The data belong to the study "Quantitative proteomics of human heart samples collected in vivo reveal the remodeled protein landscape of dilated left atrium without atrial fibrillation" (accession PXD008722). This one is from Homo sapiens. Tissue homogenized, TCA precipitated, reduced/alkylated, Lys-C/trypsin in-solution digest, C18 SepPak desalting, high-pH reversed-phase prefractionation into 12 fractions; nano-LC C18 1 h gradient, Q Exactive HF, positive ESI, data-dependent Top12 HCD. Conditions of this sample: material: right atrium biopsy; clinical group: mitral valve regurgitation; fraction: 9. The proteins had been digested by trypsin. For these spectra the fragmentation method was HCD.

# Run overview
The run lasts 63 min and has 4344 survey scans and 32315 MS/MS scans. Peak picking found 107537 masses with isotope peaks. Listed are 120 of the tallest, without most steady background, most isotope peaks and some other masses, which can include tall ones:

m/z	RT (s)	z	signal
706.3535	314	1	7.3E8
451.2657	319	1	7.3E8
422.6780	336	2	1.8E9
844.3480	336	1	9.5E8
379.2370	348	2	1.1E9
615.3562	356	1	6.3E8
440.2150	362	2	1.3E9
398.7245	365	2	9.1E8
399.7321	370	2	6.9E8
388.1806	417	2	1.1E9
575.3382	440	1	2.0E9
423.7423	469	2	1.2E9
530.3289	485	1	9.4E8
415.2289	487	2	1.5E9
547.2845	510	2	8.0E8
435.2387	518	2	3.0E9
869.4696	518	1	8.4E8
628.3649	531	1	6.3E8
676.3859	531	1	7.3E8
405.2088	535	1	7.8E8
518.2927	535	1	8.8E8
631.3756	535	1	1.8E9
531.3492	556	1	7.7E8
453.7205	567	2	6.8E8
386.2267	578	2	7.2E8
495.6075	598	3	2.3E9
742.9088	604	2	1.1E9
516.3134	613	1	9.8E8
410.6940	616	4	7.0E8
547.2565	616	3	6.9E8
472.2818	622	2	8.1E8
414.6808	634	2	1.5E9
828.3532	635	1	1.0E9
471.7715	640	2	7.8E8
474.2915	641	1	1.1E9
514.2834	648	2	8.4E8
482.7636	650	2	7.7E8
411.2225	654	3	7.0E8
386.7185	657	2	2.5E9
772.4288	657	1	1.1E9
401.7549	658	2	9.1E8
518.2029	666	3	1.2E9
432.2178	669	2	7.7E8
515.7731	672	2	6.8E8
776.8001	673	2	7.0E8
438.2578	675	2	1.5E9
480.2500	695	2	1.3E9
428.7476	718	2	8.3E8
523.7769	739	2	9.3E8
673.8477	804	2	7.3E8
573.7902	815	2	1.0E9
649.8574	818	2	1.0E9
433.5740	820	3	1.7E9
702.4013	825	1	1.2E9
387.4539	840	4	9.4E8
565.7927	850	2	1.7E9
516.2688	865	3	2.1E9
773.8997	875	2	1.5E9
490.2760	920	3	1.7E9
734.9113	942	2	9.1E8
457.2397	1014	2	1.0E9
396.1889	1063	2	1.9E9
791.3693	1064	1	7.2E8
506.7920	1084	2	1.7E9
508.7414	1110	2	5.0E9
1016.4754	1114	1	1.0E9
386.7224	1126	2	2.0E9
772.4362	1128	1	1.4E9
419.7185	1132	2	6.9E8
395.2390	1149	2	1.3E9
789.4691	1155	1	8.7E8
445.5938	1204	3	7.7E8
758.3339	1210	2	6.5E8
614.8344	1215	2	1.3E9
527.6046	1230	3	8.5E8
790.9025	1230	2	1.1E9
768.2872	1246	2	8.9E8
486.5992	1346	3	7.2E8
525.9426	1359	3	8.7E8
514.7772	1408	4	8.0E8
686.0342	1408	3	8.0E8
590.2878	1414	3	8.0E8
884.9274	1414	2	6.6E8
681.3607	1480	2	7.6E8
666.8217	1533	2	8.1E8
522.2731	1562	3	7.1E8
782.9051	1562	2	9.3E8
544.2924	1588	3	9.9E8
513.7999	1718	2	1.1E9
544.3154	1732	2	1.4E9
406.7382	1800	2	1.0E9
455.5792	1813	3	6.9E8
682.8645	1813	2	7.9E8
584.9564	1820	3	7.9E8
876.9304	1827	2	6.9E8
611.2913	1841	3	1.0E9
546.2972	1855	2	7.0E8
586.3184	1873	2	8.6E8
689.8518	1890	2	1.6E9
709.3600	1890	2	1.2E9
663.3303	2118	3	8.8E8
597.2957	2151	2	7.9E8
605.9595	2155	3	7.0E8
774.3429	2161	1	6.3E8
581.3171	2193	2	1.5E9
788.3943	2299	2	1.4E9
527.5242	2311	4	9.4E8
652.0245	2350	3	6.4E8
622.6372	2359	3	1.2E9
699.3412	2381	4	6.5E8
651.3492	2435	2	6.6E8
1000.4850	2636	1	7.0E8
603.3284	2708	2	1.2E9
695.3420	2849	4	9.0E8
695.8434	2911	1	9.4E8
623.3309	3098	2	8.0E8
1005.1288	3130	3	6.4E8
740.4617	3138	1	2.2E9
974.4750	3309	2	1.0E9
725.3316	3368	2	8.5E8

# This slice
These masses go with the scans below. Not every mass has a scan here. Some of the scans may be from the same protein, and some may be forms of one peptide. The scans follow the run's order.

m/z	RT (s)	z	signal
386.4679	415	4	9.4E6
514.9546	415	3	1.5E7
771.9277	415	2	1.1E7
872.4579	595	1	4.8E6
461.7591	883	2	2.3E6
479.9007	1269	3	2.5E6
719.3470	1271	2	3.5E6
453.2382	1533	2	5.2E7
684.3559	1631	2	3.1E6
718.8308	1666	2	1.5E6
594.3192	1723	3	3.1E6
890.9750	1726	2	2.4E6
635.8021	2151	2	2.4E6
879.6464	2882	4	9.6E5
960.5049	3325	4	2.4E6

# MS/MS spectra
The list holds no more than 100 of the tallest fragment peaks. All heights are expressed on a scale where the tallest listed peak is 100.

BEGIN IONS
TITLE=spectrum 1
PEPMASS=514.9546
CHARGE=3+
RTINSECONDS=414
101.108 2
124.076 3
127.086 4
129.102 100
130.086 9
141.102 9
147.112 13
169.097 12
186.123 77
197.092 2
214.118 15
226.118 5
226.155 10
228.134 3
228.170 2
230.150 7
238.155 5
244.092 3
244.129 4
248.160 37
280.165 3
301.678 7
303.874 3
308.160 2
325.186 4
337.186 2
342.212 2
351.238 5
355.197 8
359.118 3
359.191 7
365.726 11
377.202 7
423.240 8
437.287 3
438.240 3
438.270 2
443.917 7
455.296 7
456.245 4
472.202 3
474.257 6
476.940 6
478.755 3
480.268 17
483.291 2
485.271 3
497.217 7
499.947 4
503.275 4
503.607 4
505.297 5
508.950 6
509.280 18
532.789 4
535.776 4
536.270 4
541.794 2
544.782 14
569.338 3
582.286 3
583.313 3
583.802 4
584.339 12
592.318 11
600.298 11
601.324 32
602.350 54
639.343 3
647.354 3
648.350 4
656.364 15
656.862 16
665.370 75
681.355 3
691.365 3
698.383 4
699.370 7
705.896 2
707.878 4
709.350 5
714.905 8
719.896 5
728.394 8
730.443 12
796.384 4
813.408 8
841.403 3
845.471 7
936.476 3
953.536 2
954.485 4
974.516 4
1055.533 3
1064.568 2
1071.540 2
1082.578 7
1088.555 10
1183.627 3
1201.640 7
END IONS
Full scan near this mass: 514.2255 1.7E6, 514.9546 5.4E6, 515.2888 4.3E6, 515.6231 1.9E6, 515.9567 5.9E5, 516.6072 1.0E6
Interpretation: NVKLNEDKPKETK
Reliability: 99%
Ion assignments: 147.11 y1, 248.16 y2, 377.20 y3, 505.30 y4, 602.35 y5, 301.68 y5(2+), 730.44 y6, 365.73 y6(2+), 845.47 y7, 423.24 y7(2+), 974.52 y8, 1088.56 y9, 544.78 y9(2+), 1201.64 y10, 601.32 y10(2+), 665.37 y11(2+), 443.92 y11(3+), 714.91 y12(2+), 476.94 y12(3+), 214.12 b2, 342.21 b3, 455.30 b4, 569.34 b5, 698.38 b6, 813.41 b7, 648.35 b11(2+), 129.10 y1-H2O, 130.09 y1-NH3, 230.15 y2-H2O, 359.19 y3-H2O, 584.34 y5-H2O, 478.76 y8-H2O(2+), 535.78 y9-H2O(2+), 536.27 y9-NH3(2+), 1183.63 y10-H2O, 592.32 y10-H2O(2+), 656.36 y11-H2O(2+), 656.86 y11-NH3(2+), 705.90 y12-H2O(2+), 197.09 b2-NH3, 325.19 b3-NH3, 437.29 b4-H2O, 438.27 b4-NH3, 681.36 b6-NH3, 796.38 b7-NH3, 639.34 b11-H2O(2+), 186.12 a2, 508.95 parent-H2O(3+), 509.28 parent-NH3(3+), 226.16 int. KP, 228.13 int. LN, 228.17 int. VK, 244.09 int. NE, 244.13 int. DK, 337.19 int. PKE-H2O, 355.20 int. PKE, 359.12 int. NED, 456.25 int. PKET, 472.20 int. LNED, 483.29 int. KPKE, 485.27 int. KLNE, 101.11 imm(K)

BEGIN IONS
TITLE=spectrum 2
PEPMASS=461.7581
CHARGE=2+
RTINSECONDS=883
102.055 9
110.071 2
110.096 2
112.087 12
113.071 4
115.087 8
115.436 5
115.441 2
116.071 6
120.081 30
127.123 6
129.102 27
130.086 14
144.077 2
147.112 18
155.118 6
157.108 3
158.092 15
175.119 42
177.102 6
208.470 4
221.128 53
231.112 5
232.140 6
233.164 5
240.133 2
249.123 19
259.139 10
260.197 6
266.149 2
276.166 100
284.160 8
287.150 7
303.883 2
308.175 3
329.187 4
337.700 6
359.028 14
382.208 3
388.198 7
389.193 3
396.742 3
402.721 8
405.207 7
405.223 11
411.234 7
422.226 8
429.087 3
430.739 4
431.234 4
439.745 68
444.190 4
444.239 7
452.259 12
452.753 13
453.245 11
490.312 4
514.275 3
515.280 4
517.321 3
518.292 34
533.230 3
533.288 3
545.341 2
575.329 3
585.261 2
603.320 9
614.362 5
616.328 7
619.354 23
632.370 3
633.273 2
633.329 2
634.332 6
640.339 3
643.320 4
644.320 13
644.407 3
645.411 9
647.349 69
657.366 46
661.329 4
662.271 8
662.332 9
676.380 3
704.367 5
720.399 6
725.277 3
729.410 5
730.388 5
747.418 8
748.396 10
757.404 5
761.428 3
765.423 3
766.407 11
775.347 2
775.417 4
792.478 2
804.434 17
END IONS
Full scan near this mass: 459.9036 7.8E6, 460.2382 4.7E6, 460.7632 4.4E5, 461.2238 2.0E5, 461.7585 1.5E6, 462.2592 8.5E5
Interpretation: TFRIETR
Reliability: 70%
Other possibilities: TFRLETR 30%
Ion assignments for the leading candidate: 175.12 y1, 276.17 y2, 405.21 y3, 518.29 y4, 337.70 y5(2+), 411.23 y6(2+), 249.12 b2, 405.22 b3, 647.35 b5, 748.40 b6, 157.11 y1-H2O, 158.09 y1-NH3, 259.14 y2-NH3, 657.37 y5-NH3, 329.19 y5-NH3(2+), 804.43 y6-NH3, 402.72 y6-NH3(2+), 231.11 b2-H2O, 388.20 b3-NH3, 730.39 b6-H2O, 221.13 a2, 619.35 a5, 720.40 a6, 452.75 parent-H2O(2+), 453.25 parent-NH3(2+), 102.06 imm(E), 112.09 imm(R-NH3), 120.08 imm(F)

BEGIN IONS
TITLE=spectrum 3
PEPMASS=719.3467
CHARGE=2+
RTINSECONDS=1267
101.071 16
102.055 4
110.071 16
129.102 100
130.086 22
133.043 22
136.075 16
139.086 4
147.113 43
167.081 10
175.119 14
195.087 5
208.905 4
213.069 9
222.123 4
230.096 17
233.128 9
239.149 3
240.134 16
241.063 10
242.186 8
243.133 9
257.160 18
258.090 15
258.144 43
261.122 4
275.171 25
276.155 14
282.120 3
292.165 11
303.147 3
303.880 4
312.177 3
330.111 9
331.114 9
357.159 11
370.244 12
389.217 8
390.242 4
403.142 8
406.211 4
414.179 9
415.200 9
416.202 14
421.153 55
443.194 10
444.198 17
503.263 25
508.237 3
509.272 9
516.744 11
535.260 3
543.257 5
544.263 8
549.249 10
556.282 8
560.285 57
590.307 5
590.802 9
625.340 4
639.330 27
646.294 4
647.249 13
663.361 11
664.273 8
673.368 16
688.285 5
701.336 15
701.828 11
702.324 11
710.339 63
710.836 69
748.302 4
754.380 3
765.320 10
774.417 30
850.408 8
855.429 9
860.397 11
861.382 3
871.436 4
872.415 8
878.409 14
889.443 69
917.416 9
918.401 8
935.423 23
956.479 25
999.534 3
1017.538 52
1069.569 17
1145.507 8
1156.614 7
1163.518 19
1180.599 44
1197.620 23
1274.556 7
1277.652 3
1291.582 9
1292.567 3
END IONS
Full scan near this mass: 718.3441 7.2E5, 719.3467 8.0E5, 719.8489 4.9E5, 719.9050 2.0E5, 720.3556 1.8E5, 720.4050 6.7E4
Interpretation: C[+57.0215]PYKDTLGPMQK
Reliability: 99%
Ion assignments: 147.11 y1, 275.17 y2, 406.21 y3, 503.26 y4, 560.29 y5, 673.37 y6, 774.42 y7, 889.44 y8, 1017.54 y9, 509.27 y9(2+), 1180.60 y10, 590.80 y10(2+), 1277.65 y11, 639.33 y11(2+), 258.09 b2, 421.15 b3, 549.25 b4, 664.27 b5, 765.32 b6, 878.41 b7, 935.42 b8, 516.74 b9(2+), 1163.52 b10, 1291.58 b11, 646.29 b11(2+), 129.10 y1-H2O, 130.09 y1-NH3, 257.16 y2-H2O, 258.14 y2-NH3, 543.26 y5-NH3, 871.44 y8-H2O, 872.42 y8-NH3, 999.53 y9-H2O, 403.14 b3-H2O, 647.25 b5-NH3, 748.30 b6-NH3, 860.40 b7-H2O, 861.38 b7-NH3, 917.42 b8-H2O, 918.40 b8-NH3, 1145.51 b10-H2O, 1274.56 b11-NH3, 133.04 a1, 230.10 a2, 850.41 a7, 710.34 parent-H2O(2+), 710.84 parent-NH3(2+), 233.13 int. PY-CO, 261.12 int. PY, 292.17 int. YK, 357.16 int. PMQ, 389.22 int. PYK, 414.18 int. GPMQ, 508.24 int. YKDT, 101.07 imm(Q), 136.08 imm(Y)

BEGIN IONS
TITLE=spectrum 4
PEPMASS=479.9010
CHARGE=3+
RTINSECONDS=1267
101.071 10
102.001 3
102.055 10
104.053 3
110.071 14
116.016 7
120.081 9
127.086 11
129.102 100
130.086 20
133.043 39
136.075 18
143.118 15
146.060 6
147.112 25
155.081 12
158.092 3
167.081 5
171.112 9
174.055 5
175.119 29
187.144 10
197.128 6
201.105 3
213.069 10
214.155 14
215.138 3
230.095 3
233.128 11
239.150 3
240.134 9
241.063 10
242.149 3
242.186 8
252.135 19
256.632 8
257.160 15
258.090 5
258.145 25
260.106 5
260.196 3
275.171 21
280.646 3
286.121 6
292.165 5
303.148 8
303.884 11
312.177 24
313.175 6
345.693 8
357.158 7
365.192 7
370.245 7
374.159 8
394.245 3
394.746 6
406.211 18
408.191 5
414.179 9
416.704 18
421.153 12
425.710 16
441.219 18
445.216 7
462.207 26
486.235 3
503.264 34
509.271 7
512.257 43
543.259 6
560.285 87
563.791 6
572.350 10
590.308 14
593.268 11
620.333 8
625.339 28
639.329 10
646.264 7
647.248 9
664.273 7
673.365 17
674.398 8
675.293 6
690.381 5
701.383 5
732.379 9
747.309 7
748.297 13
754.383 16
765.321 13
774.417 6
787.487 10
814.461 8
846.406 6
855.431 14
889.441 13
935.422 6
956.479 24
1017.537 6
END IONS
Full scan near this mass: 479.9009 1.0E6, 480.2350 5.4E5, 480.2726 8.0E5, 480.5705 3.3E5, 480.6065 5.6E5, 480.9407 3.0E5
The same neutral mass as scan 3, in a different charge state and at about the same time. The peaks in common include that scan's y4, y5, y6, y7, y8, y9, y9(2+) and y11(2+).
Interpretation: C[+57.0215]PYKDTLGPMQK
Reliability: 99%
Ion assignments: 147.11 y1, 275.17 y2, 406.21 y3, 503.26 y4, 252.14 y4(2+), 560.29 y5, 280.65 y5(2+), 673.37 y6, 774.42 y7, 889.44 y8, 1017.54 y9, 509.27 y9(2+), 639.33 y11(2+), 258.09 b2, 421.15 b3, 664.27 b5, 765.32 b6, 935.42 b8, 129.10 y1-H2O, 130.09 y1-NH3, 257.16 y2-H2O, 258.15 y2-NH3, 486.24 y4-NH3, 543.26 y5-NH3, 646.26 b5-H2O, 647.25 b5-NH3, 747.31 b6-H2O, 748.30 b6-NH3, 374.16 b6-H2O(2+), 133.04 a1, 230.10 a2, 286.12 int. GPM, 357.16 int. PMQ, 414.18 int. GPMQ, 101.07 imm(Q), 104.05 imm(M), 136.08 imm(Y)

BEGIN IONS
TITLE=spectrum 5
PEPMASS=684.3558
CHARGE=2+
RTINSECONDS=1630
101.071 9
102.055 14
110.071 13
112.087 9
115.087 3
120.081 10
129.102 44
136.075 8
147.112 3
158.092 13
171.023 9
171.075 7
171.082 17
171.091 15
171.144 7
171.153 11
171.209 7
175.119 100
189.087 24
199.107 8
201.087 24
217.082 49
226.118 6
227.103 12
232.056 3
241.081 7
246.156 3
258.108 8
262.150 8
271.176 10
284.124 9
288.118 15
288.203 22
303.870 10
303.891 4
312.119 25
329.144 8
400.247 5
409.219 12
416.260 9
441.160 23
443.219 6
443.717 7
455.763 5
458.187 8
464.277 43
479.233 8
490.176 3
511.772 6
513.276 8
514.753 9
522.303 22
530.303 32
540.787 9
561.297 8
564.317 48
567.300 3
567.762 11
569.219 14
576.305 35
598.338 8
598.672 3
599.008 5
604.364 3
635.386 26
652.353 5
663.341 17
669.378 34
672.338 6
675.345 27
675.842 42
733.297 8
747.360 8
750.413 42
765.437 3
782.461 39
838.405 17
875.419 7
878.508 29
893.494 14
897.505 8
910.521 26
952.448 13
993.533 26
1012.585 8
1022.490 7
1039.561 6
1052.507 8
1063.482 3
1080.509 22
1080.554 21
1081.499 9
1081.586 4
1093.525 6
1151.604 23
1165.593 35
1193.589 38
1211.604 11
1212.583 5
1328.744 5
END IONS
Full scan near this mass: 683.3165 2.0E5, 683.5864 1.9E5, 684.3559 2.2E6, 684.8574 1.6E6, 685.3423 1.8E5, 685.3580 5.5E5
Interpretation: [-17.0265]-QEAEQLRNQIR
Reliability: 99%
Ion assignments: 175.12 y1, 288.20 y2, 416.26 y3, 530.30 y4, 400.25 y6(2+), 464.28 y7(2+), 564.32 y9(2+), 241.08 b2, 312.12 b3, 441.16 b4, 569.22 b5, 838.41 b7, 952.45 b8, 1080.51 b9, 1193.59 b10, 158.09 y1-NH3, 271.18 y2-NH3, 513.28 y4-NH3, 669.38 y5-NH3, 782.46 y6-NH3, 910.52 y7-NH3, 455.76 y7-NH3(2+), 1039.56 y8-NH3, 1063.48 b9-NH3, 284.12 a3, 1052.51 a9, 1165.59 a10, 675.35 parent-H2O(2+), 675.84 parent-NH3(2+), 201.09 int. EA, 258.11 int. EQ, 329.14 int. AEQ, 458.19 int. EAEQ, 101.07 imm(Q), 102.06 imm(E), 112.09 imm(R-NH3)
Likely co-fragmented peptide: SEASDKDILFSR, 2+, precursor 684.34. Ions: 217.08 b2, 262.15 y2, 288.12 b3, 409.22 y3, 490.18 b5, 522.30 y4, 635.39 y5, 733.30 b7, 750.41 y6, 878.51 y7, 993.53 y8, 1151.60 y10

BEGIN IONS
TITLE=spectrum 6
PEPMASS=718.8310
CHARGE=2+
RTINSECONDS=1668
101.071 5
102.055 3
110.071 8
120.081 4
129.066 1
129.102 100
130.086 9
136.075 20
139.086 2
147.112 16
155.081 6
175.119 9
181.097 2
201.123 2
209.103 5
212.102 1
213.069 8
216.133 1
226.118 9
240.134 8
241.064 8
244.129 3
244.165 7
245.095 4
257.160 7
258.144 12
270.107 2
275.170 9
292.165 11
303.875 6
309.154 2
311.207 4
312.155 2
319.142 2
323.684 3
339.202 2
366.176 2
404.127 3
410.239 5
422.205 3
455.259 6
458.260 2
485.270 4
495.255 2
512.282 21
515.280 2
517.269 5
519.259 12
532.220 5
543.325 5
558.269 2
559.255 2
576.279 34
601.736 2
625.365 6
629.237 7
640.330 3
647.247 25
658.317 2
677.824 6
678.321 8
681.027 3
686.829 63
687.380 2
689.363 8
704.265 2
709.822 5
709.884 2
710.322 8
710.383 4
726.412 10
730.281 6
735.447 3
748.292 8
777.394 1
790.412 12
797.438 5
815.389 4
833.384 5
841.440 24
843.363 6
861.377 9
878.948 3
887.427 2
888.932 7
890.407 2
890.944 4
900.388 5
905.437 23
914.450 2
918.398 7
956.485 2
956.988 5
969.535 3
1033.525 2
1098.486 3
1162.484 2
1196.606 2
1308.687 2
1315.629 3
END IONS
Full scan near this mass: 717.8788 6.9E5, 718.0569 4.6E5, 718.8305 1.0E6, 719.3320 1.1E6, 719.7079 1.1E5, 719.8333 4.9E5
Relative to scan 3, the neutral mass is about 1.03 Da lighter. Recurring here: scan 3's y1 and y2. Shifted by that mass: that scan's b10 to 1162.48.
Interpretation: C[+39.9949]PYKDTLGPM[+15.9949]QK
Reliability: 70%
Ion assignments: 147.11 y1, 275.17 y2, 422.21 y3, 519.26 y4, 576.28 y5, 689.36 y6, 790.41 y7, 905.44 y8, 1033.53 y9, 517.27 y9(2+), 241.06 b2, 404.13 b3, 532.22 b4, 647.25 b5, 748.29 b6, 861.38 b7, 918.40 b8, 1162.48 b10, 129.10 y1-H2O, 130.09 y1-NH3, 257.16 y2-H2O, 258.14 y2-NH3, 455.26 y4-CH4SO, 512.28 y5-CH4SO, 559.26 y5-NH3, 625.37 y6-CH4SO, 726.41 y7-CH4SO, 841.44 y8-CH4SO, 887.43 y8-H2O, 969.54 y9-CH4SO, 485.27 y9-CH4SO(2+), 629.24 b5-H2O, 730.28 b6-H2O, 843.36 b7-H2O, 900.39 b8-H2O, 1098.49 b10-CH4SO, 213.07 a2, 833.38 a7, 890.41 a8, 686.83 parent-CH4SO(2+), 709.82 parent-H2O(2+), 710.32 parent-NH3(2+), 458.26 int. KDTL, 101.07 imm(Q), 136.08 imm(Y)

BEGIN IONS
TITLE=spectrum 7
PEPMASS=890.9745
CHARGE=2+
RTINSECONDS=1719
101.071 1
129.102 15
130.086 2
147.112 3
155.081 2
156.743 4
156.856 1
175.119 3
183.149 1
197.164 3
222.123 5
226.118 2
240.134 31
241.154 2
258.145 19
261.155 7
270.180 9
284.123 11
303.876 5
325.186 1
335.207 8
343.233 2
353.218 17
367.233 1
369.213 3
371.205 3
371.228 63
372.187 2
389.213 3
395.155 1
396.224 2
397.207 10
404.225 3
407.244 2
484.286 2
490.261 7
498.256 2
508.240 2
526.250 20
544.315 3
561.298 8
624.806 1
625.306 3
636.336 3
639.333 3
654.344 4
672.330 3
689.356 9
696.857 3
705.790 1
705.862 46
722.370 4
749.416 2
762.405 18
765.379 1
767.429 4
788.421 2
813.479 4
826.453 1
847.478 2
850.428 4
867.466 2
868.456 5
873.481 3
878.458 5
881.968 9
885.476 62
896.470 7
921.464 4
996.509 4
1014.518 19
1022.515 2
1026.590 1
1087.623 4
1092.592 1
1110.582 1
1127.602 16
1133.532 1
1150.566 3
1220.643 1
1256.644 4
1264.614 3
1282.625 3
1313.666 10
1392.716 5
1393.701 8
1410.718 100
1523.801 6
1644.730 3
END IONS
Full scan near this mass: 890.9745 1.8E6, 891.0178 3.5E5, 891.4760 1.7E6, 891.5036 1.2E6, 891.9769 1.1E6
Interpretation: EKLPGELEPVQATQNK
Reliability: 99%
Ion assignments: 147.11 y1, 261.16 y2, 389.21 y3, 490.26 y4, 561.30 y5, 689.36 y6, 788.42 y7, 885.48 y8, 1014.52 y9, 1127.60 y10, 1256.64 y11, 1313.67 y12, 1410.72 y13, 705.86 y13(2+), 1523.80 y14, 762.41 y14(2+), 826.45 y15(2+), 258.15 b2, 371.23 b3, 654.34 b6, 767.43 b7, 896.47 b8, 1092.59 b10, 1220.64 b11, 129.10 y1-H2O, 130.09 y1-NH3, 371.21 y3-H2O, 372.19 y3-NH3, 672.33 y6-NH3, 867.47 y8-H2O, 868.46 y8-NH3, 996.51 y9-H2O, 1110.58 y10-NH3, 1393.70 y13-NH3, 696.86 y13-H2O(2+), 240.13 b2-H2O, 353.22 b3-H2O, 636.34 b6-H2O, 749.42 b7-H2O, 878.46 b8-H2O, 343.23 a3, 881.97 parent-H2O(2+), 155.08 int. PG, 284.12 int. PGE, 325.19 int. PVQ, 396.22 int. PVQA, 397.21 int. LPGE, 526.25 int. PGELE, 101.07 imm(Q)

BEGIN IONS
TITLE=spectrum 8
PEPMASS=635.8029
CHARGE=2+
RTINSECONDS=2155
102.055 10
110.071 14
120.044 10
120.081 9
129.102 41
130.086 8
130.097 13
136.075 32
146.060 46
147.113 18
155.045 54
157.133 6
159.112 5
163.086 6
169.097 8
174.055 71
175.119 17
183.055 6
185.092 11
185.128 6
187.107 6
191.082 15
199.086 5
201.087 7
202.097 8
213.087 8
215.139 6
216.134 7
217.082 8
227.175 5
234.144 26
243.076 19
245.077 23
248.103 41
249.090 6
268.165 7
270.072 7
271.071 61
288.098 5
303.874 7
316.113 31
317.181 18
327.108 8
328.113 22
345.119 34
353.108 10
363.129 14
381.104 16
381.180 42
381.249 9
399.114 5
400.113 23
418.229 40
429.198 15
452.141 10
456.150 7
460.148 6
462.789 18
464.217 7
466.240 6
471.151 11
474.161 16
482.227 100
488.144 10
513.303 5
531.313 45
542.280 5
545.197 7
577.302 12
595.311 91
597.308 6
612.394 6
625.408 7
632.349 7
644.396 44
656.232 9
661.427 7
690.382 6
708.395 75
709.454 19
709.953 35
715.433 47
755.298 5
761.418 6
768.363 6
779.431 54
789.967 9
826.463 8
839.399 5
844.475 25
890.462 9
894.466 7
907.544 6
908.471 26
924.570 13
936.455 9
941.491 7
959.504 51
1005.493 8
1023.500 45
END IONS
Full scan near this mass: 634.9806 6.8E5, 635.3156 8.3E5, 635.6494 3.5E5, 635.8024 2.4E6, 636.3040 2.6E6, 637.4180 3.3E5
Interpretation: GW[+3.9949]DEALLTM[+15.9949]SK
Reliability: 90%
Ion assignments: 147.11 y1, 234.14 y2, 381.18 y3, 482.23 y4, 595.31 y5, 708.40 y6, 779.43 y7, 908.47 y8, 1023.50 y9, 248.10 b2, 363.13 b3, 129.10 y1-H2O, 130.09 y1-NH3, 216.13 y2-H2O, 317.18 y3-CH4SO, 418.23 y4-CH4SO, 464.22 y4-H2O, 531.31 y5-CH4SO, 577.30 y5-H2O, 644.40 y6-CH4SO, 690.38 y6-H2O, 715.43 y7-CH4SO, 761.42 y7-H2O, 844.48 y8-CH4SO, 890.46 y8-H2O, 959.50 y9-CH4SO, 1005.49 y9-H2O, 345.12 b3-H2O, 474.16 b4-H2O, 545.20 b5-H2O, 316.11 int. DEA, 429.20 int. DEAL, 102.06 imm(E)

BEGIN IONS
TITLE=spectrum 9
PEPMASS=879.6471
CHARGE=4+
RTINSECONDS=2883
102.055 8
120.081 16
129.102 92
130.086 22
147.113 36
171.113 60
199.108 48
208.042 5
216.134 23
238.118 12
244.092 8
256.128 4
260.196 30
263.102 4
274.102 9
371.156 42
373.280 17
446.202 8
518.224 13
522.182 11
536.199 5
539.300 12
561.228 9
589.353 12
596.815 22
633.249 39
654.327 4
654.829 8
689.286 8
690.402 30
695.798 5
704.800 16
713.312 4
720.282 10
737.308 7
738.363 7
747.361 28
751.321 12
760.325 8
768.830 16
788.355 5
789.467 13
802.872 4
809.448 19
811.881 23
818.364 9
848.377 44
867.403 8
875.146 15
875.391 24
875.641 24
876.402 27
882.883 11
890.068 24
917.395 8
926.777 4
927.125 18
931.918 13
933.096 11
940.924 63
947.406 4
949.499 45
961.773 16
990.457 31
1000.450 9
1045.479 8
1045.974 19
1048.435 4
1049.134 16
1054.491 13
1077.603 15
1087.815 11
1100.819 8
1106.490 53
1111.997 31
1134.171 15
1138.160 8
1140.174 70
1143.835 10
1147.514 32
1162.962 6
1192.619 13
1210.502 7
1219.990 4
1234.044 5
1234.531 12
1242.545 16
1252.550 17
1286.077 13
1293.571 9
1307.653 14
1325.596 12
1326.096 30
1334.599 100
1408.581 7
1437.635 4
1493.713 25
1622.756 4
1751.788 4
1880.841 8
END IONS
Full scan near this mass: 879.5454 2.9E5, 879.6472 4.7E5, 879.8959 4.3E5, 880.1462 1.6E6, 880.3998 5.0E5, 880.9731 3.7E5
Interpretation: PTGDFDSKPSW[+3.9949]ADQVEEEGEDDKC[+57.0215]VTSELLK
Reliability: 90%
Ion assignments: 147.11 y1, 260.20 y2, 373.28 y3, 589.35 y5, 690.40 y6, 789.47 y7, 949.50 y8, 1077.60 y9, 539.30 y9(2+), 1192.62 y10, 596.82 y10(2+), 1307.65 y11, 654.33 y11(2+), 1493.71 y13, 747.36 y13(2+), 1622.76 y14, 811.88 y14(2+), 1751.79 y15, 876.40 y15(2+), 1880.84 y16, 940.92 y16(2+), 990.46 y17(2+), 1054.49 y18(2+), 1112.00 y19(2+), 1147.51 y20(2+), 1242.55 y21(2+), 1286.08 y22(2+), 1334.60 y23(2+), 890.07 y23(3+), 961.77 y25(3+), 1049.13 y27(3+), 1106.49 y29(3+), 1140.17 y30(3+), 199.11 b2, 256.13 b3, 371.16 b4, 518.22 b5, 633.25 b6, 720.28 b7, 848.38 b8, 1293.57 b12, 704.80 b13(2+), 768.83 b14(2+), 818.36 b15(2+), 882.88 b16(2+), 947.41 b17(2+), 1219.99 b22(2+), 1048.44 b28(3+), 129.10 y1-H2O, 130.09 y1-NH3, 738.36 y13-H2O(2+), 802.87 y14-H2O(2+), 867.40 y15-H2O(2+), 931.92 y16-H2O(2+), 1045.48 y18-H2O(2+), 1045.97 y18-NH3(2+), 1234.04 y21-NH3(2+), 1325.60 y23-H2O(2+), 1326.10 y23-NH3(2+), 238.12 b3-H2O, 695.80 b13-H2O(2+), 760.33 b14-NH3(2+), 171.11 a2, 875.15 parent-H2O(4+), 875.39 parent-NH3(4+), 216.13 int. SK, 244.09 int. DQ, 263.10 int. DF, 274.10 int. TGD, 446.20 int. PSW[+3.9949]A, 561.23 int. PSW[+3.9949]AD, 689.29 int. PSW[+3.9949]ADQ, 102.06 imm(E), 120.08 imm(F), 875.64 parent-NH3(4+) 13C

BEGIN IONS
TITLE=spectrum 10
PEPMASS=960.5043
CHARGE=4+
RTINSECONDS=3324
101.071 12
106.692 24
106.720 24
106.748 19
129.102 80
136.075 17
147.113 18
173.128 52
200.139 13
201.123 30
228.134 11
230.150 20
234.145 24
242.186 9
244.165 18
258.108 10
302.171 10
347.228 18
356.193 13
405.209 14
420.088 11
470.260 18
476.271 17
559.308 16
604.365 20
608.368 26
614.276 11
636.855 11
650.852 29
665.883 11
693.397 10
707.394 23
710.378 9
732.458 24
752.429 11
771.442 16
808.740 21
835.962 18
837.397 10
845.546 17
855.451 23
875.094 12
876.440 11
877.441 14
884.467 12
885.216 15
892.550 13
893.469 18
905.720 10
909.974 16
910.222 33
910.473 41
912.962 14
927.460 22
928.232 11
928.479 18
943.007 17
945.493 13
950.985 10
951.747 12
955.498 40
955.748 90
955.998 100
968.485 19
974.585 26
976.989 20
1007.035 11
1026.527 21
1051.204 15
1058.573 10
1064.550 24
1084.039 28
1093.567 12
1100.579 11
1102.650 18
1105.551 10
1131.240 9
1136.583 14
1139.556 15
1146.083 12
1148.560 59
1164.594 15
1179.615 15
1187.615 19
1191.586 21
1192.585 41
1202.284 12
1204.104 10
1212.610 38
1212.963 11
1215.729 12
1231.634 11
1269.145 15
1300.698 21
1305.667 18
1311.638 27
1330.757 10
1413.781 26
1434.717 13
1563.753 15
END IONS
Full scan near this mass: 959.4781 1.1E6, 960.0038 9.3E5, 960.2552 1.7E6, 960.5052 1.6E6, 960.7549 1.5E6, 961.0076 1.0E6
Interpretation: not identified

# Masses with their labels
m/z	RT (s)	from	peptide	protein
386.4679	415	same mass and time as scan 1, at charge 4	NVKLNEDKPKETK	FKBP3
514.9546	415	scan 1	NVKLNEDKPKETK	FKBP3
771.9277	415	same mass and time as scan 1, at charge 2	NVKLNEDKPKETK	FKBP3
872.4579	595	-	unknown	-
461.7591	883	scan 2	TFRIETR (I or L uncertain)	EIF3G (or a close relative)
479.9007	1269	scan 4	C[+57.0215]PYKDTLGPMQK	EIF3G
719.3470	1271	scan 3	C[+57.0215]PYKDTLGPMQK	EIF3G
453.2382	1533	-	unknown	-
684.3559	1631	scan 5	[-17.0265]-QEAEQLRNQIR	GNB2
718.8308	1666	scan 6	C[+39.9949]PYKDTLGPM[+15.9949]QK (uncertain)	EIF3G, if the peptide is right
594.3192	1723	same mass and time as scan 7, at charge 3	EKLPGELEPVQATQNK	EIF3G
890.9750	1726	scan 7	EKLPGELEPVQATQNK	EIF3G
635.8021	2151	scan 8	GW[+3.9949]DEALLTM[+15.9949]SK	FKBP3
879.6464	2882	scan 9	PTGDFDSKPSW[+3.9949]ADQVEEEGEDDKC[+57.0215]VTSELLK	EIF3G
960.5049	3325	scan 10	unknown	-

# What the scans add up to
- Scans 1 and 8: 2 peptides of Peptidyl-prolyl cis-trans isomerase FKBP3 (FKBP3, Q00688). These scans cover residues 87-99 and 174-184 of its 224 residues.
- Scans 2, 3, 4, 7 and 9: 4 peptides of Eukaryotic translation initiation factor 3 subunit G (EIF3G, O75821). These scans cover residues 2-32, 84-90, 169-180 and 194-209 of its 320 residues. 1 of the peptides could also come from a close relative. Scan 6 may belong here too.